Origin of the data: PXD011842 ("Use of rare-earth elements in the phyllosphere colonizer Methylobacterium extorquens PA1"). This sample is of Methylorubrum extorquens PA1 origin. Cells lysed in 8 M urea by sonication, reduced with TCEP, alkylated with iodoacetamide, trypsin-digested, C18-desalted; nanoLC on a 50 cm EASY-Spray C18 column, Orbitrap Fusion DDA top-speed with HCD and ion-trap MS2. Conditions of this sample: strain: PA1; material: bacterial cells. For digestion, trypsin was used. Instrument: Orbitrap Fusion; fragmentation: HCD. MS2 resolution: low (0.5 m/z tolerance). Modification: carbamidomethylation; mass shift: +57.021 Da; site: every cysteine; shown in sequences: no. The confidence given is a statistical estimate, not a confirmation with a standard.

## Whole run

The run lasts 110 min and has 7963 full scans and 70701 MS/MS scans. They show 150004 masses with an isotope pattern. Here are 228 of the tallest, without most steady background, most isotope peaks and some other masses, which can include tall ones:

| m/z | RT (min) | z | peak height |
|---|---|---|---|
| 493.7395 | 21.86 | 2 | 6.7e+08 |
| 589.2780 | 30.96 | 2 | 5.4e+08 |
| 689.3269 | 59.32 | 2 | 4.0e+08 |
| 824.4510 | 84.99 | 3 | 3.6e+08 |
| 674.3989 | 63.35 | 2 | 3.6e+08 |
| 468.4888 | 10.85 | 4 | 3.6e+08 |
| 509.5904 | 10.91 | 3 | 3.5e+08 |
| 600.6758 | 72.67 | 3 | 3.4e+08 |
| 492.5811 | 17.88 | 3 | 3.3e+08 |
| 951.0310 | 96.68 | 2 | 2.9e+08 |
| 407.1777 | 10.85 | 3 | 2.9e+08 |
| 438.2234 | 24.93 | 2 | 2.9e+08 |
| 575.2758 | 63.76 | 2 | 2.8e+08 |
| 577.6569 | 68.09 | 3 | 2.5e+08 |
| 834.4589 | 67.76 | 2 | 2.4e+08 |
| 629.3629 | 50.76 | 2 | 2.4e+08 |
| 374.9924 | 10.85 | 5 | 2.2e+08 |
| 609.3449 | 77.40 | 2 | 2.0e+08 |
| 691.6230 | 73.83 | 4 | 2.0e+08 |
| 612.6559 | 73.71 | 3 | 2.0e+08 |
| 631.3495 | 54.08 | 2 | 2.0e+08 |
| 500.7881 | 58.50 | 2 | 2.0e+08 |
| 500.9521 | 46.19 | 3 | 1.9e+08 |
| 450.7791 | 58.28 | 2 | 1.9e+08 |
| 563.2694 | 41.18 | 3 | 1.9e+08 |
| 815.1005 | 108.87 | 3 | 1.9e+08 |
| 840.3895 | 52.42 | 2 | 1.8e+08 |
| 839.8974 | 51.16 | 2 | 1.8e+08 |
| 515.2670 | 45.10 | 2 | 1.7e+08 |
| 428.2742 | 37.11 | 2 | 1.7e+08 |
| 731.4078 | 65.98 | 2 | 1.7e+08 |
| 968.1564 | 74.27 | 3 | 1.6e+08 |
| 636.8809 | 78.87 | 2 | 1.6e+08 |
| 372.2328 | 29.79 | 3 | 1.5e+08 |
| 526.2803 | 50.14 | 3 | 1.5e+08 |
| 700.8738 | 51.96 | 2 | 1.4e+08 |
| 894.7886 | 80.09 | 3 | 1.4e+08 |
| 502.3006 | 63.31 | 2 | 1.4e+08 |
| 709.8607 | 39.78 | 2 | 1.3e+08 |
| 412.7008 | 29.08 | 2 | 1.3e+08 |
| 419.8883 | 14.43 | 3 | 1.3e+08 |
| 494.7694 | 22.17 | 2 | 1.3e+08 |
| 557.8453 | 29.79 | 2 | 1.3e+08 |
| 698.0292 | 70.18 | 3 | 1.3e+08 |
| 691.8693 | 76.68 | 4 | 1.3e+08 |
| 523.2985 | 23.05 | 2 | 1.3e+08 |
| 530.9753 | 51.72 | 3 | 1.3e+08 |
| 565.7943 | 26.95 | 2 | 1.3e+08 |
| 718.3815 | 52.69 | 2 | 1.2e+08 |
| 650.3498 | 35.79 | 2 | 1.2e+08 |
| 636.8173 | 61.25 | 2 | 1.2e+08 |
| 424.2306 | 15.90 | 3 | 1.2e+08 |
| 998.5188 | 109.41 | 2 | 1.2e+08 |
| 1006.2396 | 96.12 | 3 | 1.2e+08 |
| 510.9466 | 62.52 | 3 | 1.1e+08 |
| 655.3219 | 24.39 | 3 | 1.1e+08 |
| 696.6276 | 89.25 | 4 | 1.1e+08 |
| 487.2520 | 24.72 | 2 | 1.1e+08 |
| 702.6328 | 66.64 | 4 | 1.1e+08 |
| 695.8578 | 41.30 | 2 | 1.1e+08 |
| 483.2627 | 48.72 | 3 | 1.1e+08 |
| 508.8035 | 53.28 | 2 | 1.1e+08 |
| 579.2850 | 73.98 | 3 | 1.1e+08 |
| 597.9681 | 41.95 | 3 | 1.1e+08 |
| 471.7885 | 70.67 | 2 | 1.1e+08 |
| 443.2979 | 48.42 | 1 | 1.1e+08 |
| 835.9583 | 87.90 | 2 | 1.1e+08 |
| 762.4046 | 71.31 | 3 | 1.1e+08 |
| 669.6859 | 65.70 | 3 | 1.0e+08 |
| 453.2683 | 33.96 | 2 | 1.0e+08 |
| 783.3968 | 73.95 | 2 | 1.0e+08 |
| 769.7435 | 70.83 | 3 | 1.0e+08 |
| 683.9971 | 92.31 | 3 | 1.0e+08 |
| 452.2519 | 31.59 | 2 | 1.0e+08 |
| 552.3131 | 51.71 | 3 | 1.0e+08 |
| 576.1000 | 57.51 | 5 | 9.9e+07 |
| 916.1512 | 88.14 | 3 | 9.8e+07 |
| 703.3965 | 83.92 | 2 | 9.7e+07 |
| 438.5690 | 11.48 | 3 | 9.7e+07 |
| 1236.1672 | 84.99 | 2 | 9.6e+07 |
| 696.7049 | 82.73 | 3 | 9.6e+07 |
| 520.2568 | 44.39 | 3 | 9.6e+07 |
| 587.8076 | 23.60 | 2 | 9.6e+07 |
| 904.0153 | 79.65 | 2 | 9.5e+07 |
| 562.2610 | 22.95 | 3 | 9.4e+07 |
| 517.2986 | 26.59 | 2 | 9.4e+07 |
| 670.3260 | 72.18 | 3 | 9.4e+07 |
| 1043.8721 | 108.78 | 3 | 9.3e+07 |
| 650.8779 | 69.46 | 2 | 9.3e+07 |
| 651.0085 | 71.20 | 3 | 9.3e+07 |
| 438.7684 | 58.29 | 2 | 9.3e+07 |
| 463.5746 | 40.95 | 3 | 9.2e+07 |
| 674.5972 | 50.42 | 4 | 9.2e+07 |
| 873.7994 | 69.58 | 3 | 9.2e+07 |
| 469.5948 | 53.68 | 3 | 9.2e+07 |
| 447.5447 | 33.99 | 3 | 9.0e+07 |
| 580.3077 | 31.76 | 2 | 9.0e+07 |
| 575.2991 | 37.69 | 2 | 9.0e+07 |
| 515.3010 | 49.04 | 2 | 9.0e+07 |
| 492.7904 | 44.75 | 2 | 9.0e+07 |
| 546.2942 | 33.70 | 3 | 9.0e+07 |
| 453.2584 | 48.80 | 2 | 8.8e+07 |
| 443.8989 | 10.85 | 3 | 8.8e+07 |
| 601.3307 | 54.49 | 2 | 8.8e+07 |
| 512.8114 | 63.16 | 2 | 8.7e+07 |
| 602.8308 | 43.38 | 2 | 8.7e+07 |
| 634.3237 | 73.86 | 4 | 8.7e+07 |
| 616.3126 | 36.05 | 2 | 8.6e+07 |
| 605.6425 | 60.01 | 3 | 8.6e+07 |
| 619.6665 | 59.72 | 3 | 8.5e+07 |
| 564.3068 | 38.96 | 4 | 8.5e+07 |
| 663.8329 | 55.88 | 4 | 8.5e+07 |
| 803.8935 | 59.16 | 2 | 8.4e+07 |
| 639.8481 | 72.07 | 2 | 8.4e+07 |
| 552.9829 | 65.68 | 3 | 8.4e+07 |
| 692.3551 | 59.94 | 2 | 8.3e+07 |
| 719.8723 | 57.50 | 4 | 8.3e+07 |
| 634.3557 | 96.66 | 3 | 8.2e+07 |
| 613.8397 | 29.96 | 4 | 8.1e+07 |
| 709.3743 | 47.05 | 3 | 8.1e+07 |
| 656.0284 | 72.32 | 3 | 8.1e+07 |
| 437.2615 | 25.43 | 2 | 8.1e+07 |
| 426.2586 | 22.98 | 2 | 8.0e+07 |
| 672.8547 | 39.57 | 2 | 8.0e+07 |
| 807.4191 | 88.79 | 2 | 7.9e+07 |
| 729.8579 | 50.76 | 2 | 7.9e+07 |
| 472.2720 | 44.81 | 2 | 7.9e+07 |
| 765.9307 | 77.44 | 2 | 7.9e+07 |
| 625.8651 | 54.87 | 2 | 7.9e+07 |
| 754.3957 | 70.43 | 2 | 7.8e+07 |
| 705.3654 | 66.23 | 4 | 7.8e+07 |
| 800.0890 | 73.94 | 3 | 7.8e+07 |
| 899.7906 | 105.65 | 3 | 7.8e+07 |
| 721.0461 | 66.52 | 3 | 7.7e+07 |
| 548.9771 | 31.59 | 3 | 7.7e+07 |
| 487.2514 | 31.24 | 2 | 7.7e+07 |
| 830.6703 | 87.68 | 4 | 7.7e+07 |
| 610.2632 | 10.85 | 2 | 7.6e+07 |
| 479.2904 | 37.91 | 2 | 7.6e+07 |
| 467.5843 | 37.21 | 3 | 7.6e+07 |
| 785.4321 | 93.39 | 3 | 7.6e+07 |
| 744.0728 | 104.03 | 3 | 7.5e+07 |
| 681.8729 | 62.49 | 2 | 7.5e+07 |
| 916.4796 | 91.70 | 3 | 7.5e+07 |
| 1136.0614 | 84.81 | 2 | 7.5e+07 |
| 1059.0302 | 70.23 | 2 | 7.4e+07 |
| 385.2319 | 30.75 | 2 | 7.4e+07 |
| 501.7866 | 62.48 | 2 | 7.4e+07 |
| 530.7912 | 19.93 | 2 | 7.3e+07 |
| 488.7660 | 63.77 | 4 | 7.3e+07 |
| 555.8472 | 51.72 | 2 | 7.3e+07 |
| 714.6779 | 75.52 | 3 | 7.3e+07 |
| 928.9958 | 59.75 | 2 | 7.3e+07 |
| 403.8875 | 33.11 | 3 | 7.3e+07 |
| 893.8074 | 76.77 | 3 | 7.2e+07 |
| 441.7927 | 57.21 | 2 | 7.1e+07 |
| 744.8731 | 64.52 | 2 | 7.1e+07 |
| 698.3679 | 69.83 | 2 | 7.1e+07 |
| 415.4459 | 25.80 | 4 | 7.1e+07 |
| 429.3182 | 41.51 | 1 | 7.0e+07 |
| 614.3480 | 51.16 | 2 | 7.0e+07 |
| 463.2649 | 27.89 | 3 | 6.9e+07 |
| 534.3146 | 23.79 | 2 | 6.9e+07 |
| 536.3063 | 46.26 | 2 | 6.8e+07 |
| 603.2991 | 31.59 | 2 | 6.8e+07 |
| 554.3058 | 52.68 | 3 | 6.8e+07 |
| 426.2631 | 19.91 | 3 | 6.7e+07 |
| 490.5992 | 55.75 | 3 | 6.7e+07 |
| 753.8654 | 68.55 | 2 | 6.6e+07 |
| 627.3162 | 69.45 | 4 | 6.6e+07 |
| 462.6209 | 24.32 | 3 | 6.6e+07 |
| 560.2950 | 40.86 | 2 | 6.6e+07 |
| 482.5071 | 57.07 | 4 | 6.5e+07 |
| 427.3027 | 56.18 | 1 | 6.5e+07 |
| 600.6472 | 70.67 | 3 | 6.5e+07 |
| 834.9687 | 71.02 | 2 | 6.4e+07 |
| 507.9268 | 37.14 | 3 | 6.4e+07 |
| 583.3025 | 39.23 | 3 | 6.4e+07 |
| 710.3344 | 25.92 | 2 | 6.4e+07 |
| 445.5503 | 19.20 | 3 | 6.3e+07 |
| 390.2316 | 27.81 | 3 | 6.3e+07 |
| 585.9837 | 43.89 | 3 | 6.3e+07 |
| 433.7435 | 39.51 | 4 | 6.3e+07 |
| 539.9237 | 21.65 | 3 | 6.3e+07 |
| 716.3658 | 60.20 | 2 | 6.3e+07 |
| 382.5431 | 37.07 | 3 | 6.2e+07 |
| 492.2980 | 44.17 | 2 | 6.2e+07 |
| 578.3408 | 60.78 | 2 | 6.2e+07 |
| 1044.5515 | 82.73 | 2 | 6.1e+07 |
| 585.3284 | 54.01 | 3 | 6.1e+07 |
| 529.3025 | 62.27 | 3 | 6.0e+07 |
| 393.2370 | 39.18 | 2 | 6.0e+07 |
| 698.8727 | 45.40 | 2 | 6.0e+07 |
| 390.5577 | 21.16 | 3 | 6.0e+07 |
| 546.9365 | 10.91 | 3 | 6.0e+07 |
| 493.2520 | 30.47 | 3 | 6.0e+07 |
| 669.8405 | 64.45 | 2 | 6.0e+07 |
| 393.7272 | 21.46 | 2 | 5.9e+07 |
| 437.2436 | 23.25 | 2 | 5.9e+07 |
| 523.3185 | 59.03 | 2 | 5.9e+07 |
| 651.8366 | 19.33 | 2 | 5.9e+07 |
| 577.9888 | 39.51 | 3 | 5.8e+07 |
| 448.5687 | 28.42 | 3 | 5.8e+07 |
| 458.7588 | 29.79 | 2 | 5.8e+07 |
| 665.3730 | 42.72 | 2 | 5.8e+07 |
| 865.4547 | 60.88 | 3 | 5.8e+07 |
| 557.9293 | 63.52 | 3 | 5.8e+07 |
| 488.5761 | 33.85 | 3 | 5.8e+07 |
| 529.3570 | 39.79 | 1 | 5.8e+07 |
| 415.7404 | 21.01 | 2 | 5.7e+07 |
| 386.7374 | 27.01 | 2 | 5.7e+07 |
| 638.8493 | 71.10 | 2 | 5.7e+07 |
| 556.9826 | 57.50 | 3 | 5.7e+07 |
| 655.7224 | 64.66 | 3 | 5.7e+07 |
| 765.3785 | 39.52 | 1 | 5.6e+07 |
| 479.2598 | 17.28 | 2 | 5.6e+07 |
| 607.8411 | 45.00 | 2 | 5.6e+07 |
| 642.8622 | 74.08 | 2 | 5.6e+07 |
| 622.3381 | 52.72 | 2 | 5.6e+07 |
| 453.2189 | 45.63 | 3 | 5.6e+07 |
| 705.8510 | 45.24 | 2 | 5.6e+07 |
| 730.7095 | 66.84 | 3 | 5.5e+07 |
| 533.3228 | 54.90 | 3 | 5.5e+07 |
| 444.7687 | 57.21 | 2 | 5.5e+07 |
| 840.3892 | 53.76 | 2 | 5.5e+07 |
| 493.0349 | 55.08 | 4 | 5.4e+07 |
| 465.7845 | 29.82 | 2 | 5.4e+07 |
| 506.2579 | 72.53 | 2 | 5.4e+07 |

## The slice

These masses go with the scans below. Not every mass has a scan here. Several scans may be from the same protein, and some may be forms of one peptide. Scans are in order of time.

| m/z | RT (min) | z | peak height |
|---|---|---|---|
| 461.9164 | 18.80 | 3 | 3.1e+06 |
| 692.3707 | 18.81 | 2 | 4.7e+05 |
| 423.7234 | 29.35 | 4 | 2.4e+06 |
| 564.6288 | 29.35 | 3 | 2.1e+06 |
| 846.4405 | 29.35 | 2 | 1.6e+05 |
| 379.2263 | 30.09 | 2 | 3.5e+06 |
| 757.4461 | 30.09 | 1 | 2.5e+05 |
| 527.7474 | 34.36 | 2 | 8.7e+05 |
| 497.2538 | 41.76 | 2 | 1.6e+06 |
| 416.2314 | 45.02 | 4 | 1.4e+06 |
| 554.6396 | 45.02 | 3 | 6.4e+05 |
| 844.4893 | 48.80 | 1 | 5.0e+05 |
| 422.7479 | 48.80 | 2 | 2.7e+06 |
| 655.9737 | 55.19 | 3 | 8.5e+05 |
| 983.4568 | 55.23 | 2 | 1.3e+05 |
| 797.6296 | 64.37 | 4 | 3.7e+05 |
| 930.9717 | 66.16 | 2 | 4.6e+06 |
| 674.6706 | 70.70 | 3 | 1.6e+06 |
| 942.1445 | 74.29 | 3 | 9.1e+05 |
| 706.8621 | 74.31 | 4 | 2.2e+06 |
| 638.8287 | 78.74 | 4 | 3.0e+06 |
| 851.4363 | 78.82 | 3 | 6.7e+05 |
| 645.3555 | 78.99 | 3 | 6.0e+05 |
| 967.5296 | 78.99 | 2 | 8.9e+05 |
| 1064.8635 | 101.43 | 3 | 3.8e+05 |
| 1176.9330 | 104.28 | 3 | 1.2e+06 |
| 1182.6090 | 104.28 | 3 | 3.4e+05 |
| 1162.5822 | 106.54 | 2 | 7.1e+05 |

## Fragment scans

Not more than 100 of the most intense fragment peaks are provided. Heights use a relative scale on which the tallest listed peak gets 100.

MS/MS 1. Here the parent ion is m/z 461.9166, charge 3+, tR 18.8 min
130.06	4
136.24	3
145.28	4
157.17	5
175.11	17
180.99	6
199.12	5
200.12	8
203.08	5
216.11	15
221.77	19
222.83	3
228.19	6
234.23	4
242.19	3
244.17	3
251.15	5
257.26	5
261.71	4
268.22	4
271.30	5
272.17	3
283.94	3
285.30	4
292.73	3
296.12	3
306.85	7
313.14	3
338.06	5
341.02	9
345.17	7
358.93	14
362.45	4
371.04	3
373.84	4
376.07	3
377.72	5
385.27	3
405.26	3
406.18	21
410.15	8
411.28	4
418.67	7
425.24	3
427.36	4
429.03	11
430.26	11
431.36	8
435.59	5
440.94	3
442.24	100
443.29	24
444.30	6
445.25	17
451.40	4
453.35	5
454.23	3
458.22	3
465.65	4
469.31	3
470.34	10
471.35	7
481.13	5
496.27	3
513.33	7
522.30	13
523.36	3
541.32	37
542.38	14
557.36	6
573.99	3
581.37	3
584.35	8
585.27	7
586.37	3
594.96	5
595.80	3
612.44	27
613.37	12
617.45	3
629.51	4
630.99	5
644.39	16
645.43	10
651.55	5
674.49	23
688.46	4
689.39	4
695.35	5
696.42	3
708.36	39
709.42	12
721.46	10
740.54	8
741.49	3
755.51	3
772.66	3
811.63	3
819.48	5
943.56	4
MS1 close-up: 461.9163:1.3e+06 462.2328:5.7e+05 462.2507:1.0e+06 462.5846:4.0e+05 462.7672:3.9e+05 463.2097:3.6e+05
Peak assignments: 175.11 (y1) | 345.17 (y3) | 442.24 (y4) | 221.77 (y4 2+) | 557.36 (y5) | 644.39 (y6) | 522.30 (y10 2+) | 228.19 (b2) | 341.02 (b3) | 470.34 (b4) | 541.32 (b5) | 612.44 (b6) | 740.54 (b7) | 443.29 (y4 13C) | 542.38 (b5 13C) | 613.37 (b6 13C) | 741.49 (b7 13C)
Likeliest peptide: ARIEAAQSDPAVR
ID confidence: 99%
Other contenders: -
From: Carbamoyl phosphate synthase large chain (carB, A0AAX3WIG1, Methylorubrum extorquens)

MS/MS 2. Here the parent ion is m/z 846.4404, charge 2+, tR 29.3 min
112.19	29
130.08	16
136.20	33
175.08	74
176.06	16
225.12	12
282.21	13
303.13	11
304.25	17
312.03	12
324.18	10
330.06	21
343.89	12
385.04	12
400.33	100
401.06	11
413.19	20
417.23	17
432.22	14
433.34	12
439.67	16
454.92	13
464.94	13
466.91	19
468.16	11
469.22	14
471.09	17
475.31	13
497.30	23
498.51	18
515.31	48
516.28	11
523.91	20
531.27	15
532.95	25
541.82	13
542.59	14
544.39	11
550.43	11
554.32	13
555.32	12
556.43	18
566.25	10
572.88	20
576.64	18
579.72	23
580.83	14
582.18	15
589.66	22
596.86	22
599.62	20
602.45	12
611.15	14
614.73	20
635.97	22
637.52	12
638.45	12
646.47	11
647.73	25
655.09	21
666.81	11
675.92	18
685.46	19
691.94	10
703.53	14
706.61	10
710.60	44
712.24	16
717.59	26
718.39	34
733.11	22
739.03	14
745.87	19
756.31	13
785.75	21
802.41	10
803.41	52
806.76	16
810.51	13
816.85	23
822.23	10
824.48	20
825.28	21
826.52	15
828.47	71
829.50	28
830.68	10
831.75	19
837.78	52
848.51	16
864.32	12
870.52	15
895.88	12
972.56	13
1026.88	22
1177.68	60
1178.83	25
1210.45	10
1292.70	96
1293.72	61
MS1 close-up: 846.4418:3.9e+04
Peak assignments: 175.08 (y1) | 400.33 (y3) | 515.31 (y4) | 544.39 (y9 2+) | 1177.68 (b11) | 1292.70 (b12) | 497.30 (y4-H2O) | 837.78 (p-H2O 2+) | 516.28 (y4 13C) | 1178.83 (b11 13C) | 1293.72 (b12 13C)
Likeliest peptide: TGTVFVSVRDDDKPR
ID confidence: 90%
Other contenders: -
From: Carbamoyl phosphate synthase large chain (carB, A0AAX3WIG1, Methylorubrum extorquens)

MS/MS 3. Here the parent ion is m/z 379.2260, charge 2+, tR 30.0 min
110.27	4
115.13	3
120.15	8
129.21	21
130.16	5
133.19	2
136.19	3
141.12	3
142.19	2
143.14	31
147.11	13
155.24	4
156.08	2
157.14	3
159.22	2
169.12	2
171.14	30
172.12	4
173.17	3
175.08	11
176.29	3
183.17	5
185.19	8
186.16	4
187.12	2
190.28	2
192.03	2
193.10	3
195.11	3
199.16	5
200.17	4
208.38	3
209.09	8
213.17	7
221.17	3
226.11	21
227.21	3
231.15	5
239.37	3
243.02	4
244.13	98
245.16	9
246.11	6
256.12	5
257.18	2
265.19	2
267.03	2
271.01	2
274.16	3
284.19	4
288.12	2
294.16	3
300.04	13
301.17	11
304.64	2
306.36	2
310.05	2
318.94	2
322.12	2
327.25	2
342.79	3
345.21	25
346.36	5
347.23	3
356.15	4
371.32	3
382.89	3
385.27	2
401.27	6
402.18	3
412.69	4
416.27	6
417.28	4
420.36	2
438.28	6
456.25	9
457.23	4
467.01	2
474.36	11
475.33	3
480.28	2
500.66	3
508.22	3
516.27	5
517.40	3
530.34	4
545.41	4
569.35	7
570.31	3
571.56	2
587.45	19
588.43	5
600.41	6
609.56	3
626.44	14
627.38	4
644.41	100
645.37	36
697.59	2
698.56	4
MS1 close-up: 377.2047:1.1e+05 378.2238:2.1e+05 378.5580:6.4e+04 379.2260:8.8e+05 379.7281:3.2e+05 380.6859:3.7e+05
Peak assignments: 147.11 (y1) | 244.13 (y2) | 345.21 (y3) | 474.36 (y4) | 587.45 (y5) | 644.41 (y6) | 171.14 (b2) | 284.19 (b3) | 129.21 (y1-H2O) | 226.11 (y2-H2O) | 327.25 (y3-H2O) | 456.25 (y4-H2O) | 569.35 (y5-H2O) | 626.44 (y6-H2O) | 143.14 (a2) | 475.33 (y4 13C) | 588.43 (y5 13C) | 645.37 (y6 13C)
Likeliest peptide: IGLETPK
ID confidence: 99%
Other contenders: -
From: Carbamoyl phosphate synthase large chain (carB, A0AAX3WIG1, Methylorubrum extorquens)

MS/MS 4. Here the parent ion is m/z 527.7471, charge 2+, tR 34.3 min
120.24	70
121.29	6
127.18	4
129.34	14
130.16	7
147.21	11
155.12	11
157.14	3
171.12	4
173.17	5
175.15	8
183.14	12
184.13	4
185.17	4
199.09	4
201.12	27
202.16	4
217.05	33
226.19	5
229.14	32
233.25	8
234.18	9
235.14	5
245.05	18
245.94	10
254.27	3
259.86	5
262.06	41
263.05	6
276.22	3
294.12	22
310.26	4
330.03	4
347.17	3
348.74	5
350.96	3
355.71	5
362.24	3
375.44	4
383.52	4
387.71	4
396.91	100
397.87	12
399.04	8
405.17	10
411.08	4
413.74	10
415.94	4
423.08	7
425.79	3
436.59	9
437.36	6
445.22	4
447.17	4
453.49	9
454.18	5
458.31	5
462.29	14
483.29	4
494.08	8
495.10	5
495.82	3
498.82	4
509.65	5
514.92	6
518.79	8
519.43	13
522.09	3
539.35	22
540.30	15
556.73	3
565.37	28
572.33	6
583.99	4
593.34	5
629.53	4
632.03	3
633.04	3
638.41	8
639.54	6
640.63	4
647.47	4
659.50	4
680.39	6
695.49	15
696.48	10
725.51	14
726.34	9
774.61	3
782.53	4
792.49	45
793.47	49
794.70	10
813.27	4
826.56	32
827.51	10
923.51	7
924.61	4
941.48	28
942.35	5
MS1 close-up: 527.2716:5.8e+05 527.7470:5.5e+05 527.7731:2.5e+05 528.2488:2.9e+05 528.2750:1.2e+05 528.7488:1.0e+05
Peak assignments: 147.21 (y1) | 294.12 (y2) | 565.37 (y5) | 725.51 (y6) | 826.56 (y7) | 413.74 (y7 2+) | 941.48 (y8) | 229.14 (b2) | 276.22 (y2-H2O) | 923.51 (y8-H2O) | 201.12 (a2) | 462.29 (a4 or y8-H2O 2+) | 518.79 (p-H2O 2+) | 120.24 (imm(F)) | 726.34 (y6 13C) | 827.51 (y7 13C) | 924.61 (y8-H2O 13C) | 942.35 (y8 13C)
Likeliest peptide: IDTCAAEFK
ID confidence: 99%
Other contenders: -
From: Carbamoyl phosphate synthase large chain (carB, A0AAX3WIG1, Methylorubrum extorquens)

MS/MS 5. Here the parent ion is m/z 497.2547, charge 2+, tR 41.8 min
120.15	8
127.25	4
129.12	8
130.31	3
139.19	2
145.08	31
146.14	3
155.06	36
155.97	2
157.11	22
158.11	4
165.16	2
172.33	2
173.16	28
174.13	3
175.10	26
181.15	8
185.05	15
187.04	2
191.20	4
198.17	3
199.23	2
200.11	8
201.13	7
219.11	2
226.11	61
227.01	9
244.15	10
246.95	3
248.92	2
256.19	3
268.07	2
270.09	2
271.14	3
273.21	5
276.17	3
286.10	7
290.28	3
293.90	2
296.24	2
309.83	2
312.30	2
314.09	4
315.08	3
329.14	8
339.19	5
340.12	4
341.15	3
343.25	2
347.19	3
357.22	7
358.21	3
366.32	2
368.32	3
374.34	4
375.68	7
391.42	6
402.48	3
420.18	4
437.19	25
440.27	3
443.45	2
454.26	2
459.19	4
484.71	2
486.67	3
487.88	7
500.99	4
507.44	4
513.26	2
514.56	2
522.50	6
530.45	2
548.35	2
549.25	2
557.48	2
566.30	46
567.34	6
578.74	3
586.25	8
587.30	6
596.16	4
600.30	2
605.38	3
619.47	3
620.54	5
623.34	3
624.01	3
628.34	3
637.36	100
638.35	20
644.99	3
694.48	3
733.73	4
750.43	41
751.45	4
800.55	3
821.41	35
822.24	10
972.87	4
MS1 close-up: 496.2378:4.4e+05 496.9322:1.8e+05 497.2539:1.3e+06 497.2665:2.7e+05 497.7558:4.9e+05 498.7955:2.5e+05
Peak assignments: 175.10 (y1) | 437.19 (y3) | 566.30 (y4) | 637.36 (y5) | 750.43 (y6) | 821.41 (y7) | 173.16 (b2) | 244.15 (b3) | 357.22 (b4) | 157.11 (y1-H2O) | 420.18 (y3-NH3) | 155.06 (b2-H2O) | 226.11 (b3-H2O) | 339.19 (b4-H2O) | 145.08 (a2) | 120.15 (imm(F)) | 567.34 (y4 13C) | 638.35 (y5 13C) | 751.45 (y6 13C) | 822.24 (y7 13C)
Likeliest peptide: ATALAEFDR
ID confidence: 99%
Other contenders: -
From: Carbamoyl phosphate synthase large chain (carB, A0AAX3WIG1, Methylorubrum extorquens)

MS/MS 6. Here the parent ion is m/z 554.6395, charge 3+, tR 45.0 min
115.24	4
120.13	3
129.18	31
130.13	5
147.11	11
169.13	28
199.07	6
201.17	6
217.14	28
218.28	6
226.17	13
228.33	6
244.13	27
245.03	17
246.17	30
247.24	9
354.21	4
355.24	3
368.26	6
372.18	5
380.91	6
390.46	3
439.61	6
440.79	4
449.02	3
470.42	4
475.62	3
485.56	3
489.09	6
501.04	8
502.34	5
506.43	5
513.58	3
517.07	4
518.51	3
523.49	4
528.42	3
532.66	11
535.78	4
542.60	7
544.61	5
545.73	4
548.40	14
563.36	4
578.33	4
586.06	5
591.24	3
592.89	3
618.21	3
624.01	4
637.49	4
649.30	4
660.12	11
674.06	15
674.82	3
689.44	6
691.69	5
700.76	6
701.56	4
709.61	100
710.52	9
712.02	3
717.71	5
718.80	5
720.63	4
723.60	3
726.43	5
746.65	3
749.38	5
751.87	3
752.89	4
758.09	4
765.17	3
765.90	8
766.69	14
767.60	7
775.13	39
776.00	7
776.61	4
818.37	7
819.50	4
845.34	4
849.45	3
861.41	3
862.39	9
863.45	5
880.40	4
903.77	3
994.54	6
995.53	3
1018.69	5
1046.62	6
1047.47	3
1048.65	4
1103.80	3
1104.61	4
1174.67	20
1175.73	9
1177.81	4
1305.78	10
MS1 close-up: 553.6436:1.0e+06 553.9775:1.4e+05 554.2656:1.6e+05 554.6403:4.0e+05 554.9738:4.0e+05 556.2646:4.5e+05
Peak assignments: 147.11 (y1) | 244.13 (y2) | 372.18 (y3) | 689.44 (y6) | 674.06 (y12 2+) | 709.61 (y13 2+) | 775.13 (y14 2+) | 502.34 (b5) | 129.18 (y1-H2O) | 226.17 (y2-H2O) | 217.14 (a2) | 120.13 (imm(F))
Likeliest peptide: IMAGERLDSFGLKPK
ID confidence: 99%
Other contenders: -
From: Carbamoyl phosphate synthase large chain (carB, A0AAX3WIG1, Methylorubrum extorquens)

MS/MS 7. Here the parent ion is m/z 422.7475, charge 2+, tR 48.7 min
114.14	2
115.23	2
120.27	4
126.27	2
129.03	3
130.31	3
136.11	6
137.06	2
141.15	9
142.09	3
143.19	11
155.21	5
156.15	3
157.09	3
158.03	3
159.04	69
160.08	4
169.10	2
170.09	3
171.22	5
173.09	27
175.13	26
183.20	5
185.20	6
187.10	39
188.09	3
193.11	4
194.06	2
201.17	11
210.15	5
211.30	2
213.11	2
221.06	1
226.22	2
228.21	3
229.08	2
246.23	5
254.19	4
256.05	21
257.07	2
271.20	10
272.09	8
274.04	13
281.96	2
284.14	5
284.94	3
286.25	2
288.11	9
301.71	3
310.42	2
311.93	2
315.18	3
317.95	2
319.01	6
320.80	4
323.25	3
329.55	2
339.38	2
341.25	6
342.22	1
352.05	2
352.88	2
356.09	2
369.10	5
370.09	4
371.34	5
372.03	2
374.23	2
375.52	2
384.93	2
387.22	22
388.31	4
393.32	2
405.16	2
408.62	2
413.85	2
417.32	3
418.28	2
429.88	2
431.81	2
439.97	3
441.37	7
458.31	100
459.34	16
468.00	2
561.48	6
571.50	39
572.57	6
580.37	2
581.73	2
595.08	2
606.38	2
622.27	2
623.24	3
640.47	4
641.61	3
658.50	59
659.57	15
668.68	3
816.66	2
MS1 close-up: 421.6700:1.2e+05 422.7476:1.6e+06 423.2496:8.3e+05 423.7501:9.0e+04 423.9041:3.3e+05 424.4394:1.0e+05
Peak assignments: 175.13 (y1) | 288.11 (y2) | 458.31 (y4) | 571.50 (y5) | 658.50 (y6) | 187.10 (b2) | 274.04 (b3) | 271.20 (y2-NH3) | 640.47 (y6-H2O) | 256.05 (b3-H2O) | 159.04 (a2) | 246.23 (a3) | 387.22 (y3 or b4) | 459.34 (y4 13C) | 572.57 (y5 13C) | 659.57 (y6 13C)
Likeliest peptide: DASLAVLR
ID confidence: 99%
Other contenders: -
From: Carbamoyl phosphate synthase large chain (carB, A0AAX3WIG1, Methylorubrum extorquens)

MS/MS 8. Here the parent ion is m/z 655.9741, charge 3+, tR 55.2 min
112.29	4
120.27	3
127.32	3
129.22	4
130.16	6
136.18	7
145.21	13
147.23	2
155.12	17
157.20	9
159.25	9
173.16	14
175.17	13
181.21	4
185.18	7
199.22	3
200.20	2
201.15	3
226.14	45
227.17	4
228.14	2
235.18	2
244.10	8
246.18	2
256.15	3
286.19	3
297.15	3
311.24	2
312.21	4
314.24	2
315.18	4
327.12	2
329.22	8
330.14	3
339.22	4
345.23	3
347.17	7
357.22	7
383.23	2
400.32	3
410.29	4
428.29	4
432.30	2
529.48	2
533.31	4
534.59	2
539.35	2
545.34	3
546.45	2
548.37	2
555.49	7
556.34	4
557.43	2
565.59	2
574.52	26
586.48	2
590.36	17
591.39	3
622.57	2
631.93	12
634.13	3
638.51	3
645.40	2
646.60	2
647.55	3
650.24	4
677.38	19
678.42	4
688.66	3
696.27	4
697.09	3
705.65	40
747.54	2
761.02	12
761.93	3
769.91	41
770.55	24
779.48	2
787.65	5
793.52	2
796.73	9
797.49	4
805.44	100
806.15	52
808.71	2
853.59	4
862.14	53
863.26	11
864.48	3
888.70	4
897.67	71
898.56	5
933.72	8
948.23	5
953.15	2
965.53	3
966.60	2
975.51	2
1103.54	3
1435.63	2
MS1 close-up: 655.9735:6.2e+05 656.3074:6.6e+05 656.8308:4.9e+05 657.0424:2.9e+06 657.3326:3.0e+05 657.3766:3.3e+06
Relative to scan 5, the neutral mass is about 972.41 Da heavier. Shared peaks include scan 5's b2, b3, b4 and y1.
Peak assignments: 175.17 (y1) | 347.17 (y3) | 533.31 (y5) | 590.36 (y6) | 677.38 (y7) | 574.52 (y10 2+) | 631.93 (y11 2+) | 705.65 (y12 2+) | 769.91 (y13 2+) | 805.44 (y14 2+) | 862.14 (y15 2+) | 897.67 (y16 2+) | 948.23 (y17 2+) | 173.16 (b2) | 244.10 (b3) | 357.22 (b4) | 428.29 (b5) | 975.51 (b9) | 1103.54 (b10) | 645.40 (b11 2+) | 157.20 (y1-H2O) | 761.02 (y13-H2O 2+) | 155.12 (b2-H2O) | 226.14 (b3-H2O) | 539.35 (b6-H2O) | 145.21 (a2) | 329.22 (y3-H2O or a4) | 796.73 (y14-H2O 2+ or y14-NH3 2+) | 120.27 (imm(F)) | 159.25 (imm(W)) | 591.39 (y6 13C) | 678.42 (y7 13C)
Likeliest peptide: ATALAEFDRQWSGGEGDR
ID confidence: 99%
Other contenders: -
From: Carbamoyl phosphate synthase large chain (carB, A0AAX3WIG1, Methylorubrum extorquens)

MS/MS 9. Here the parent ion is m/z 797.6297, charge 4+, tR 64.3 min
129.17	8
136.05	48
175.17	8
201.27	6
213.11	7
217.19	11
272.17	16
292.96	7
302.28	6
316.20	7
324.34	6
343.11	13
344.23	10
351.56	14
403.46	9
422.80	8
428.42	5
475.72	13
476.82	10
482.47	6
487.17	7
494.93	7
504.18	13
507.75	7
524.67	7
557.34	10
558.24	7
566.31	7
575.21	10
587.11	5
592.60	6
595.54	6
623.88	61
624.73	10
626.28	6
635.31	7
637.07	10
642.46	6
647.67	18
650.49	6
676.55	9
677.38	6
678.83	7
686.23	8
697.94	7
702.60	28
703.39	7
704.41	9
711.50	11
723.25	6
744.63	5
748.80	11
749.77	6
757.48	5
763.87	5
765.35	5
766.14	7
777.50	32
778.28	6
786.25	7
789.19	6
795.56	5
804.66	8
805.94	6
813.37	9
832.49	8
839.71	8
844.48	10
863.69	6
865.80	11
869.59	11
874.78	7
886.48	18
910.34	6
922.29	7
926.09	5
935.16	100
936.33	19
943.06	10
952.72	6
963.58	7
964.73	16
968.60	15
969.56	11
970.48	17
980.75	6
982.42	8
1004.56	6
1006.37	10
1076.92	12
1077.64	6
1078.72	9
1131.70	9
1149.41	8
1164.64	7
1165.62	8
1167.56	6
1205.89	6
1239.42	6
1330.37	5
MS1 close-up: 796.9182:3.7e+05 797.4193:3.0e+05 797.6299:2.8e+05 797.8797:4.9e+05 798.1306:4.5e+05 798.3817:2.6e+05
Peak assignments: 403.46 (y3) | 702.60 (y6) | 777.50 (y14 2+) | 813.37 (y15 2+) | 886.48 (y16 2+) | 935.16 (y17 2+) | 623.88 (y17 3+) | 970.48 (y18 2+) | 647.67 (y18 3+) | 504.18 (b5) | 635.31 (b6) | 1149.41 (b10) | 1004.56 (b19 2+) | 968.60 (b9-H2O) | 136.05 (imm(Y)) | 969.56 (b9-H2O 13C)
Likeliest peptide: APTAYMYSTYVAPFAGQTSDEAYPSDKKK
ID confidence: 99%
Other contenders: -
From: Carbamoyl phosphate synthase large chain (carB, A0AAX3WIG1, Methylorubrum extorquens)

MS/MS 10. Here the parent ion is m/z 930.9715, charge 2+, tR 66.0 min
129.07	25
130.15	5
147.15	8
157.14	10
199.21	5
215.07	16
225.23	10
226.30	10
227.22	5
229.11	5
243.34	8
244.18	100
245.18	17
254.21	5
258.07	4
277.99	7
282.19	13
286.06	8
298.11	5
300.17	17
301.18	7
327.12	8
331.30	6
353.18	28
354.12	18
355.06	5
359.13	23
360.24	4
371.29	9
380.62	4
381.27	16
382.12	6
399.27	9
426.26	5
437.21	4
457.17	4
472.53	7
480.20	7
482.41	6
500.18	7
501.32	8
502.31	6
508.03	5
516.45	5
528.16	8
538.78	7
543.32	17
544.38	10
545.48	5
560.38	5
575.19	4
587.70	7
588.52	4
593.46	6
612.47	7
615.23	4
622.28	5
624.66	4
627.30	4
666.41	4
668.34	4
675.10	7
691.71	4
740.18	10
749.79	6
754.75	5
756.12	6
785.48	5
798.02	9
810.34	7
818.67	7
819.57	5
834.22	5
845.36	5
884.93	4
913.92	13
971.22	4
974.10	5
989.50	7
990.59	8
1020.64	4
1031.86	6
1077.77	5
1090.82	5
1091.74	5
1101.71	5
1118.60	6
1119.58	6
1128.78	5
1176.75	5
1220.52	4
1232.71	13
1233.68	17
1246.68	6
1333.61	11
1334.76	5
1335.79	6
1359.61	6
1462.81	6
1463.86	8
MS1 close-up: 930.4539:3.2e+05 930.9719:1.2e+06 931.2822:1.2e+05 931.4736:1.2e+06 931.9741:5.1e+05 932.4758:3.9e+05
Peak assignments: 147.15 (y1) | 244.18 (y2) | 359.13 (y3) | 543.32 (y5) | 1118.60 (y10) | 1232.71 (y12) | 1333.61 (y13) | 1462.81 (y14) | 300.17 (b3) | 399.27 (b4) | 528.16 (b5) | 129.07 (y1-H2O) | 225.23 (b2-H2O) | 282.19 (b3-H2O) | 381.27 (b4-H2O) | 668.34 (b7-H2O) | 215.07 (a2) | 371.29 (a4) | 360.24 (y3 13C) | 382.12 (b4-H2O 13C) | 1334.76 (y13 13C)
Likeliest peptide: EIGVETGGSNVQFAIDPK
ID confidence: 99%
Other contenders: -
From: Carbamoyl phosphate synthase large chain (carB, A0AAX3WIG1, Methylorubrum extorquens)

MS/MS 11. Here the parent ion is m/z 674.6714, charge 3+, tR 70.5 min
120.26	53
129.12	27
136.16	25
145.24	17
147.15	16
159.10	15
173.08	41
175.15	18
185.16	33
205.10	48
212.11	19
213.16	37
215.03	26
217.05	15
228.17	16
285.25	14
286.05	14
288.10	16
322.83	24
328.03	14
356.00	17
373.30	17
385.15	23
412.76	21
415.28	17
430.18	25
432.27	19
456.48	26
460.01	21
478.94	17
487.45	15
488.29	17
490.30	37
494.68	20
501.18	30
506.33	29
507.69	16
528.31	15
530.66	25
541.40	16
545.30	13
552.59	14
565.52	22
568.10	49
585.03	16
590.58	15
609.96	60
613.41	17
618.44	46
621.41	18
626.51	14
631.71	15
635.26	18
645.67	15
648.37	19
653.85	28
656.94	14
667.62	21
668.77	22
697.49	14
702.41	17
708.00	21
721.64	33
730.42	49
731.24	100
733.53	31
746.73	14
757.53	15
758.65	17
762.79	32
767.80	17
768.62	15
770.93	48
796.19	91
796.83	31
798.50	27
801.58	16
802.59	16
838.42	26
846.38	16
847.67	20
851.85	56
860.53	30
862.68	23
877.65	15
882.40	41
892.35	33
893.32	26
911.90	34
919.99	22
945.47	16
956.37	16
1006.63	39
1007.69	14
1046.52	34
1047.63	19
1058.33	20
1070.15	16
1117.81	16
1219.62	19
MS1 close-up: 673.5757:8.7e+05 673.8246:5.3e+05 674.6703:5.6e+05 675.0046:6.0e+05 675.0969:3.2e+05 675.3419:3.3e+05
Peak assignments: 175.15 (y1) | 490.30 (y4) | 618.44 (y5) | 846.38 (y7) | 1046.52 (y9) | 1117.81 (y10) | 609.96 (y11 2+) | 730.42 (y14 2+) | 796.19 (y15 2+) | 205.10 (b2) | 432.27 (b4) | 802.59 (b16 2+) | 415.28 (b4-NH3) | 545.30 (b5-H2O) | 645.67 (y12 2+ or b13 2+) | 733.53 (y6 or b7) | 120.26 (imm(F)) | 1047.63 (y9 13C)
Likeliest peptide: FGVQMIGATAEAIDKAEDR
ID confidence: 99%
Other contenders: -
From: Carbamoyl phosphate synthase large chain (carB, A0AAX3WIG1, Methylorubrum extorquens)

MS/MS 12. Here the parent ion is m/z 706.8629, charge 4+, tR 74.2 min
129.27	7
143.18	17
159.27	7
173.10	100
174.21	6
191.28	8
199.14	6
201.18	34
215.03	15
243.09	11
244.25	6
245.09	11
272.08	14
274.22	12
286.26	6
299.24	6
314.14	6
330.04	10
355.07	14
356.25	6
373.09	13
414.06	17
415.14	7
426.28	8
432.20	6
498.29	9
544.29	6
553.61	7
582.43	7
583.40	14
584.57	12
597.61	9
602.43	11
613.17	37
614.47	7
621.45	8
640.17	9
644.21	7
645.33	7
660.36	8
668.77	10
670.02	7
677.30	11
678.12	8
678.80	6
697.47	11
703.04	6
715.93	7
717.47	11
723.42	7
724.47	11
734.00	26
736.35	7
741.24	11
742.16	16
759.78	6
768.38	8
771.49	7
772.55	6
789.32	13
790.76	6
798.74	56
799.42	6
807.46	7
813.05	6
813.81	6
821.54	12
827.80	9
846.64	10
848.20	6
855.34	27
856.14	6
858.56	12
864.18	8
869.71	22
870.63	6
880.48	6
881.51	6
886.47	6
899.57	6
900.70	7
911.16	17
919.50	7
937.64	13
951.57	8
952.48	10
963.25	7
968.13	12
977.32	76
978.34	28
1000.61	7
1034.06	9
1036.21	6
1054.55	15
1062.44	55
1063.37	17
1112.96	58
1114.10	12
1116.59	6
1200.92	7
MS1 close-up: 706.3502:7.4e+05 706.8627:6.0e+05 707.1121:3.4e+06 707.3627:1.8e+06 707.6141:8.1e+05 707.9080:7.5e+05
Peak assignments: 582.43 (y5) | 697.47 (y6) | 1054.55 (y10) | 613.17 (y12 2+) | 677.30 (y13 2+) | 734.00 (y14 2+) | 798.74 (y15 2+) | 855.34 (y16 2+) | 919.50 (y17 2+) | 977.32 (y18 2+) | 1062.44 (y20 2+) | 1112.96 (y21 2+) | 201.18 (b2) | 330.04 (b3) | 1116.59 (b11) | 968.13 (y18-H2O 2+) | 583.40 (b6-H2O) | 173.10 (a2)
Likeliest peptide: SLETGLTGLDEIEIEGLGKGDDHNAIK
ID confidence: 99%
Other contenders: -
From: Carbamoyl phosphate synthase large chain (carB, A0AAX3WIG1, Methylorubrum extorquens)

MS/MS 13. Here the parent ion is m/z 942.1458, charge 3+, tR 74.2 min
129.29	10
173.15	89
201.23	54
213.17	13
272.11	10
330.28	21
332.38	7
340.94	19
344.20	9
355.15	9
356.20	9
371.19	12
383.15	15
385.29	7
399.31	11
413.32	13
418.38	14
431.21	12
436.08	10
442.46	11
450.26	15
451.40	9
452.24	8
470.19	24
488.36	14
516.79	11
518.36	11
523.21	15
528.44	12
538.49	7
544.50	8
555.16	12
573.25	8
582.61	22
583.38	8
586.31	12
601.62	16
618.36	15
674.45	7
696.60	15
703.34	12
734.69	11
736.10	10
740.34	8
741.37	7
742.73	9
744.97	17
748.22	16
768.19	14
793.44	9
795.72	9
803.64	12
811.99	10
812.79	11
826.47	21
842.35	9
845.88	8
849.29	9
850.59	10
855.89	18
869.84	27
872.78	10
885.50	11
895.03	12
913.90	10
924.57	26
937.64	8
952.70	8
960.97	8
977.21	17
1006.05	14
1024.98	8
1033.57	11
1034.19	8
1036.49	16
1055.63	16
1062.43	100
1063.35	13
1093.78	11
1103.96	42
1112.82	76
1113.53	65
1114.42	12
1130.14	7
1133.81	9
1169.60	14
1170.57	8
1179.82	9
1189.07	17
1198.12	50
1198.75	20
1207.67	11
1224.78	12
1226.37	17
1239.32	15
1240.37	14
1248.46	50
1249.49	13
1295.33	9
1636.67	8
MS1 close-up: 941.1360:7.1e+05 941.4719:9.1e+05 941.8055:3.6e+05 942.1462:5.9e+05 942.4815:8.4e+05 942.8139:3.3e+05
The same neutral mass as scan 12, at another charge and at about the same time. The peaks in common include that scan's b2, b3, y5, y18 2+, y20 2+ and y21 2+.
Peak assignments: 582.61 (y5) | 812.79 (y7) | 1224.78 (y12) | 977.21 (y18 2+) | 1062.43 (y20 2+) | 1112.82 (y21 2+) | 1248.46 (y24 2+) | 201.23 (b2) | 330.28 (b3) | 488.36 (b5) | 601.62 (b6) | 872.78 (b9) | 129.29 (y1-H2O) | 1103.96 (y21-H2O 2+) | 173.15 (a2)
Likeliest peptide: SLETGLTGLDEIEIEGLGKGDDHNAIK
ID confidence: 90%
Other contenders: -
From: Carbamoyl phosphate synthase large chain (carB, A0AAX3WIG1, Methylorubrum extorquens)

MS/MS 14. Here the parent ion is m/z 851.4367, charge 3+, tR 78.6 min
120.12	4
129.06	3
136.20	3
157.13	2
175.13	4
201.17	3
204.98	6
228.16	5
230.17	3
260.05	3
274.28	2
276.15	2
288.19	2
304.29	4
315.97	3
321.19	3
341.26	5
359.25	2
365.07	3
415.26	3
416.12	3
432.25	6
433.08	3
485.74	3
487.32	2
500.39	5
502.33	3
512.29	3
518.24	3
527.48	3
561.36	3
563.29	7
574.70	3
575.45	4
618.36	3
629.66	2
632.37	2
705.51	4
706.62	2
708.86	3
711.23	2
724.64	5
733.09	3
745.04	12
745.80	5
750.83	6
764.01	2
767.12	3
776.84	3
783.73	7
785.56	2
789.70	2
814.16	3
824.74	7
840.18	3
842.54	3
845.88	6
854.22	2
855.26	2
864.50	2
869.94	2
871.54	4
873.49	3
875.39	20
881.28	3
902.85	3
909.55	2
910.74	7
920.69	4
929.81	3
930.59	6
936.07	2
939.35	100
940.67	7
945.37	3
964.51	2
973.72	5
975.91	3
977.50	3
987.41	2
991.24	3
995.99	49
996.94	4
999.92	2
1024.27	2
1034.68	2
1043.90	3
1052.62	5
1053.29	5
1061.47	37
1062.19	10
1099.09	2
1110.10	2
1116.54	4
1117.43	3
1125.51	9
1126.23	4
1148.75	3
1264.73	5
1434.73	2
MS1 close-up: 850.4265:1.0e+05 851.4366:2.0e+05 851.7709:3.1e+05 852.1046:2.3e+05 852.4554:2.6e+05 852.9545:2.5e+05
Against scan 11, the neutral mass is about 530.30 Da heavier. Recurring here: that scan's b2, b4 and y1. Moved by the same mass, divided by the ion's charge: scan 11's y5 to 1148.75 (y9 here), y11 2+ to 875.39 (y15 2+ here), y14 2+ to 995.99 (y18 2+ here), y15 2+ to 1061.47 (y19 2+ here).
Peak assignments: 175.13 (y1) | 705.51 (y5) | 1148.75 (y9) | 875.39 (y15 2+) | 939.35 (y17 2+) | 995.99 (y18 2+) | 1061.47 (y19 2+) | 1125.51 (y20 2+) | 204.98 (b2) | 432.25 (b4) | 563.29 (b5) | 276.15 (a3) | 706.62 (y5 13C)
Likeliest peptide: FGVQMIGATAEAIDKAEDRNLFR
ID confidence: 99%
Other contenders: -
From: Carbamoyl phosphate synthase large chain (carB, A0AAX3WIG1, Methylorubrum extorquens)

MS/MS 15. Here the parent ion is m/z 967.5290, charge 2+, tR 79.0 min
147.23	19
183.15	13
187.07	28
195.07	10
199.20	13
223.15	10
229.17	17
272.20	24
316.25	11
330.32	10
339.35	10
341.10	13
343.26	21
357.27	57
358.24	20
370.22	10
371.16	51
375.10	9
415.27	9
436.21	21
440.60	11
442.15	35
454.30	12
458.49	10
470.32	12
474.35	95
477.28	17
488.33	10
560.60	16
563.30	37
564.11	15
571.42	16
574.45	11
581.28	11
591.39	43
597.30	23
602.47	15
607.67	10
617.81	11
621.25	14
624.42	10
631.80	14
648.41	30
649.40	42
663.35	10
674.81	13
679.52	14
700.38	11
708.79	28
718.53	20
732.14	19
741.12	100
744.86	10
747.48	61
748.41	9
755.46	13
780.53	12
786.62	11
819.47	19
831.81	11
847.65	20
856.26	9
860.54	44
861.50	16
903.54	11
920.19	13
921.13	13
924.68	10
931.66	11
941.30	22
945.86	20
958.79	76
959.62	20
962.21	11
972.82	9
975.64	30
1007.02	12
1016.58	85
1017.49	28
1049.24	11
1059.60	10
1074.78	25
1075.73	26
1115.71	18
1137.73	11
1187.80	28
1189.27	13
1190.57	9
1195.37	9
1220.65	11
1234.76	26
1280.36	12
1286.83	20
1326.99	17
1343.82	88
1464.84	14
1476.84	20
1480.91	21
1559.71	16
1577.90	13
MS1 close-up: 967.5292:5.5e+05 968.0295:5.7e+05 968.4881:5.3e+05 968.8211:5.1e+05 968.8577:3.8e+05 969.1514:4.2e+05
Peak assignments: 147.23 (y1) | 357.27 (y3) | 458.49 (y4) | 700.38 (y7) | 847.65 (y8) | 975.64 (y9) | 488.33 (y9 2+) | 1074.78 (y10) | 1187.80 (y11) | 1286.83 (y12) | 1343.82 (y13) | 1480.91 (y14) | 741.12 (y14 2+) | 183.15 (b2) | 341.10 (b4) | 454.30 (b5) | 591.39 (b6) | 648.41 (b7) | 747.48 (b8) | 860.54 (b9) | 1234.76 (b12) | 1476.84 (b15) | 1577.90 (b16) | 339.35 (y3-H2O) | 223.15 (b3-NH3) | 574.45 (b6-NH3) | 563.30 (a6) | 931.66 (a10) | 958.79 (p-H2O 2+) | 748.41 (b8 13C) | 861.50 (b9 13C)
Likeliest peptide: [Gln->pyro-Glu]-QAGTLHGVIVQFGGQTPLK
ID confidence: 99%
Other contenders: -
From: Carbamoyl phosphate synthase large chain (carB, A0AAX3WIG1, Methylorubrum extorquens)

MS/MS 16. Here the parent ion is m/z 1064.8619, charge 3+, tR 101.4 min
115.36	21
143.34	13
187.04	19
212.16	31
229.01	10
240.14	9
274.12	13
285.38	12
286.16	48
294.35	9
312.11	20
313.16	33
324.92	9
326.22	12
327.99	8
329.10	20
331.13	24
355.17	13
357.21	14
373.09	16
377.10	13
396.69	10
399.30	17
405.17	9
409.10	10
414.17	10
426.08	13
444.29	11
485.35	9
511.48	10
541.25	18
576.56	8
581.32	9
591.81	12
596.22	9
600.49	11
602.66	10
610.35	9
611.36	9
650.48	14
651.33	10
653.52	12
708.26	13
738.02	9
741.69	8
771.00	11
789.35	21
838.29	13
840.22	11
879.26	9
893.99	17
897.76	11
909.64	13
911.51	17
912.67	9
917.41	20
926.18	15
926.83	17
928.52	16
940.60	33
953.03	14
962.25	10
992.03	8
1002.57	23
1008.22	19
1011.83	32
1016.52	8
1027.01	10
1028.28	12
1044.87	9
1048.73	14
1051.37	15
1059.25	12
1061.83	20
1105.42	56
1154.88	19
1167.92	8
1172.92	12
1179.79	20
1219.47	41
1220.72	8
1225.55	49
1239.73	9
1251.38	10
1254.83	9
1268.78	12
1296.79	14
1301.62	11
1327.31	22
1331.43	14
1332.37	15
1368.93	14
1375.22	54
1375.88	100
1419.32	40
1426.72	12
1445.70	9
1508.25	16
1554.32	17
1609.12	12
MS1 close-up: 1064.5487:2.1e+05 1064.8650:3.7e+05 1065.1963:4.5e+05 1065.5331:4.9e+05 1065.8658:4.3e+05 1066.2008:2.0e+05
Peak assignments: 274.12 (y2) | 373.09 (y3) | 591.81 (y9 2+) | 992.03 (y16 2+) | 1048.73 (y17 2+) | 1105.42 (y18 2+) | 1154.88 (y19 2+) | 1219.47 (y20 2+) | 1375.22 (y23 2+) | 917.41 (y23 3+) | 286.16 (b3) | 357.21 (b4) | 444.29 (b5) | 541.25 (b6) | 355.17 (y3-H2O)
Likeliest peptide: GIDASPTNEVLIEESVLGWKEYEMEVVR
ID confidence: 90%
Other contenders: -
From: Carbamoyl phosphate synthase large chain (carB, A0AAX3WIG1, Methylorubrum extorquens)

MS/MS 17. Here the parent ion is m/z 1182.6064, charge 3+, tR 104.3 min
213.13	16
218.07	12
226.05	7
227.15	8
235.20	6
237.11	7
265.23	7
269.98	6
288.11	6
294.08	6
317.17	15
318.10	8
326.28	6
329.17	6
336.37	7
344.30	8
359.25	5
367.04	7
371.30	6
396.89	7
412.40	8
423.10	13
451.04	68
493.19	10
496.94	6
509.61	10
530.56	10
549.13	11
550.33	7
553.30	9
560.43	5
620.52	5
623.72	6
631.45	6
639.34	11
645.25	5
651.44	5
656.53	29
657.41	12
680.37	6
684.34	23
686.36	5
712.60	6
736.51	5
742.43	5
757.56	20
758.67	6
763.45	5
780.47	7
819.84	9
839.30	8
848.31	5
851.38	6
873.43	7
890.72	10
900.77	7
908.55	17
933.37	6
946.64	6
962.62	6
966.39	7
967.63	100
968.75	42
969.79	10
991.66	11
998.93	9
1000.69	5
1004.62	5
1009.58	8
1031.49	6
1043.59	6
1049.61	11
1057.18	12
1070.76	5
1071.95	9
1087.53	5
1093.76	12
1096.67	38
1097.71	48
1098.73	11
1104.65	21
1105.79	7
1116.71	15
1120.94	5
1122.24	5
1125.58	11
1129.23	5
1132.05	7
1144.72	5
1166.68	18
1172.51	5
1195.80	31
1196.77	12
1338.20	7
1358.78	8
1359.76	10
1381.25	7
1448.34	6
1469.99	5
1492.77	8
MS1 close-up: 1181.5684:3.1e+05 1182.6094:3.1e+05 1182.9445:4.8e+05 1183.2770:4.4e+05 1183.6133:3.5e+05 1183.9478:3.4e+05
Peak assignments: 218.07 (y2) | 317.17 (y3) | 656.53 (y6) | 757.56 (y7) | 967.63 (y9) | 1096.67 (y10) | 549.13 (y10 2+) | 1195.80 (y11) | 1358.78 (y12) | 213.13 (b2) | 326.28 (b3) | 908.55 (b9) | 1009.58 (b10) | 1469.99 (b14) | 1043.59 (b20 2+) | 1338.20 (b25 2+) | 412.40 (y4-H2O) | 639.34 (y6-NH3) | 991.66 (b10-H2O) | 1104.65 (b11-H2O) | 998.93 (b19-H2O 2+) | 1166.68 (b22-H2O 2+) | 657.41 (y6 13C) | 758.67 (y7 13C) | 968.75 (y9 13C) | 1105.79 (b11-H2O 13C) | 1196.77 (y11 13C)
Likeliest peptide: IVLVNSNPATIMTDPDM[Oxidation]ADATYVEPITPEIVAK selected as M+1
ID confidence: 60%
Other contenders: IVLVNSNPATIM[Oxidation]TDPDMADATYVEPITPEIVAK selected as M+1 30%
The site of the modification is ambiguous.
From: Carbamoyl phosphate synthase large chain (carB, A0AAX3WIG1, Methylorubrum extorquens)

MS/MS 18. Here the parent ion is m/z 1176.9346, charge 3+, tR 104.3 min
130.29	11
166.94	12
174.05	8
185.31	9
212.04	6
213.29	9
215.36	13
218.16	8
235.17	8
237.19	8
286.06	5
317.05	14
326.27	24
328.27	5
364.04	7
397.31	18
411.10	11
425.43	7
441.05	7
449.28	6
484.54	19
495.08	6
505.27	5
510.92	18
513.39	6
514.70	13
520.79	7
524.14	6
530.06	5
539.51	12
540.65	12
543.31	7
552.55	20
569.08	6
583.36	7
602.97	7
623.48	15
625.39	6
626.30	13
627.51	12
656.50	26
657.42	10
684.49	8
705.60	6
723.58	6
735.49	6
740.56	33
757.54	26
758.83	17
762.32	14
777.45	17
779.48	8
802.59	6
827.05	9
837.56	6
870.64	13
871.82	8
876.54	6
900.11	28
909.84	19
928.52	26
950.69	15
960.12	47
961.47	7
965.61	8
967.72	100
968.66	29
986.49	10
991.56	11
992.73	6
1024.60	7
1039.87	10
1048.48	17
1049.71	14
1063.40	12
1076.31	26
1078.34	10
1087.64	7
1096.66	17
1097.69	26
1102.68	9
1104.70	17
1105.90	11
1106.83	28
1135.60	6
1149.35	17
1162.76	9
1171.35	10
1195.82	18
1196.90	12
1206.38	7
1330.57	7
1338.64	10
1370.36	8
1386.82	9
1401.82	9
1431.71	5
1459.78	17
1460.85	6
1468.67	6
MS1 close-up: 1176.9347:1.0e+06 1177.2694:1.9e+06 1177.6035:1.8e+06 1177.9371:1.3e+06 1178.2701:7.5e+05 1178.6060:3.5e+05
Peak assignments: 218.16 (y2) | 656.50 (y6) | 757.54 (y7) | 870.64 (y8) | 967.72 (y9) | 484.54 (y9 2+) | 1096.66 (y10) | 1195.82 (y11) | 1459.78 (y13) | 213.29 (b2) | 326.27 (b3) | 425.43 (b4) | 539.51 (b5) | 740.56 (b7) | 837.56 (b8) | 950.69 (y9-NH3) | 723.58 (b7-NH3) | 1104.70 (b11-H2O) | 185.31 (a2) | 1171.35 (p-H2O 3+) | 657.42 (y6 13C) | 871.82 (y8 13C) | 968.66 (y9 13C) | 1196.90 (y11 13C) | 1460.85 (y13 13C)
Likeliest peptide: IVLVNSNPATIMTDPDMADATYVEPITPEIVAK
ID confidence: 99%
Other contenders: -
From: Carbamoyl phosphate synthase large chain (carB, A0AAX3WIG1, Methylorubrum extorquens)

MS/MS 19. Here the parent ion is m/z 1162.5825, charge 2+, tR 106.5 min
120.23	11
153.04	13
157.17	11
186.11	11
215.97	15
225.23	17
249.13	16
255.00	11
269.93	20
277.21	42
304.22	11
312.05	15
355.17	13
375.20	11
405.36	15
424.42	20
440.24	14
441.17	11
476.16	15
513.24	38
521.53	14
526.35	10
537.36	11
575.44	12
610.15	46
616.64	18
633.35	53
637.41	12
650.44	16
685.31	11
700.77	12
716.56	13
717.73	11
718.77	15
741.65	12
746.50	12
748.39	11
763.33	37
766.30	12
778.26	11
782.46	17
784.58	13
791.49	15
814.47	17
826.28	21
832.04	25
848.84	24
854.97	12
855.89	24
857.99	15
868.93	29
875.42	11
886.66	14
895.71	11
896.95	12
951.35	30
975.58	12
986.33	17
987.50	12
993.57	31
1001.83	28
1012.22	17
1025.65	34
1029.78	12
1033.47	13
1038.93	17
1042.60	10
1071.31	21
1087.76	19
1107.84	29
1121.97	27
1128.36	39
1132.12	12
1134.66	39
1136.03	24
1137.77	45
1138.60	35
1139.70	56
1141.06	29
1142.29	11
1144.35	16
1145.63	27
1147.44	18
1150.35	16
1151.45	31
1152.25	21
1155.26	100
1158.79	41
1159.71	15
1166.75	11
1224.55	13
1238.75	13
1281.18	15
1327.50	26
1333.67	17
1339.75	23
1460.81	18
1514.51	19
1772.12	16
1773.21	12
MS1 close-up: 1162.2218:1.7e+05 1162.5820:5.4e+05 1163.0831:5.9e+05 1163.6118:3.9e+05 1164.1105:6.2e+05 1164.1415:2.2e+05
Peak assignments: 304.22 (y2) | 405.36 (y3) | 633.35 (y5) | 746.50 (y6) | 875.42 (y7) | 1087.76 (y9) | 1460.81 (y12) | 1772.12 (y15) | 886.66 (y15 2+) | 277.21 (b2) | 424.42 (b3) | 650.44 (b5) | 763.33 (b6) | 993.57 (b8) | 157.17 (y1-H2O) | 975.58 (b8-H2O) | 249.13 (a2) | 120.23 (imm(F)) | 1773.21 (y15 13C)
Likeliest peptide: LYFEPLTEEDVLEIVETER
ID confidence: 99%
Other contenders: -
From: Carbamoyl phosphate synthase large chain (carB, A0AAX3WIG1, Methylorubrum extorquens)

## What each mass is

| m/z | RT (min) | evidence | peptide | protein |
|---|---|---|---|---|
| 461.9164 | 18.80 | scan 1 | ARIEAAQSDPAVR | carB |
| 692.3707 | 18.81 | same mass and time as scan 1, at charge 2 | ARIEAAQSDPAVR | carB |
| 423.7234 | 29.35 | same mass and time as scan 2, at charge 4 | TGTVFVSVRDDDKPR | carB |
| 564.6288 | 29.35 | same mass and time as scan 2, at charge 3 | TGTVFVSVRDDDKPR | carB |
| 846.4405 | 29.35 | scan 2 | TGTVFVSVRDDDKPR | carB |
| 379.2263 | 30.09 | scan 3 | IGLETPK | carB |
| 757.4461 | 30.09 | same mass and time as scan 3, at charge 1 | IGLETPK | carB |
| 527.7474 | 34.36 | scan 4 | IDTCAAEFK | carB |
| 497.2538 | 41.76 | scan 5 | ATALAEFDR | carB |
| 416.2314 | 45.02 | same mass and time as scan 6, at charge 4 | IMAGERLDSFGLKPK | carB |
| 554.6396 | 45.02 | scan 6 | IMAGERLDSFGLKPK | carB |
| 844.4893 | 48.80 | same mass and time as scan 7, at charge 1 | DASLAVLR | carB |
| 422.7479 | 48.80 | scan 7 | DASLAVLR | carB |
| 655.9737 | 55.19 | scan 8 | ATALAEFDRQWSGGEGDR | carB |
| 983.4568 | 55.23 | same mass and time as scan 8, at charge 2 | ATALAEFDRQWSGGEGDR | carB |
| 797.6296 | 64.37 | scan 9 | APTAYMYSTYVAPFAGQTSDEAYPSDKKK | carB |
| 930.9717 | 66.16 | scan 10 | EIGVETGGSNVQFAIDPK | carB |
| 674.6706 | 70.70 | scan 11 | FGVQMIGATAEAIDKAEDR | carB |
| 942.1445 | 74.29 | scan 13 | SLETGLTGLDEIEIEGLGKGDDHNAIK | carB |
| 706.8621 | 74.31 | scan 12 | SLETGLTGLDEIEIEGLGKGDDHNAIK | carB |
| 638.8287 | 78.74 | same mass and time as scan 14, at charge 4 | FGVQMIGATAEAIDKAEDRNLFR | carB |
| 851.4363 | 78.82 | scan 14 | FGVQMIGATAEAIDKAEDRNLFR | carB |
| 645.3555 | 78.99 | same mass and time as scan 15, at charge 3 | [Gln->pyro-Glu]-QAGTLHGVIVQFGGQTPLK | carB |
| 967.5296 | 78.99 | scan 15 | [Gln->pyro-Glu]-QAGTLHGVIVQFGGQTPLK | carB |
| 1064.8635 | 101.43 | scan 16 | GIDASPTNEVLIEESVLGWKEYEMEVVR | carB |
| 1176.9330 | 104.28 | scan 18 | IVLVNSNPATIMTDPDMADATYVEPITPEIVAK | carB |
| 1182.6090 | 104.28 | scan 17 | IVLVNSNPATIMTDPDM[Oxidation]ADATYVEPITPEIVAK selected as M+1 (site uncertain) | carB |
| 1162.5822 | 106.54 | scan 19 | LYFEPLTEEDVLEIVETER | carB |

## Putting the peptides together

- Scans 1, 2, 3, 4, 5, 6, 7, 8, 9, 10, 11, 12, 13, 14, 15, 16, 17, 18 and 19: 17 peptides of Carbamoyl phosphate synthase large chain (carB, A0AAX3WIG1, Methylorubrum extorquens). These scans cover residues 44-76, 111-133, 139-145, 167-197, 249-276, 320-345, 455-481, 584-621, 676-713, 953-967 and 1026-1040 of its 1157 residues.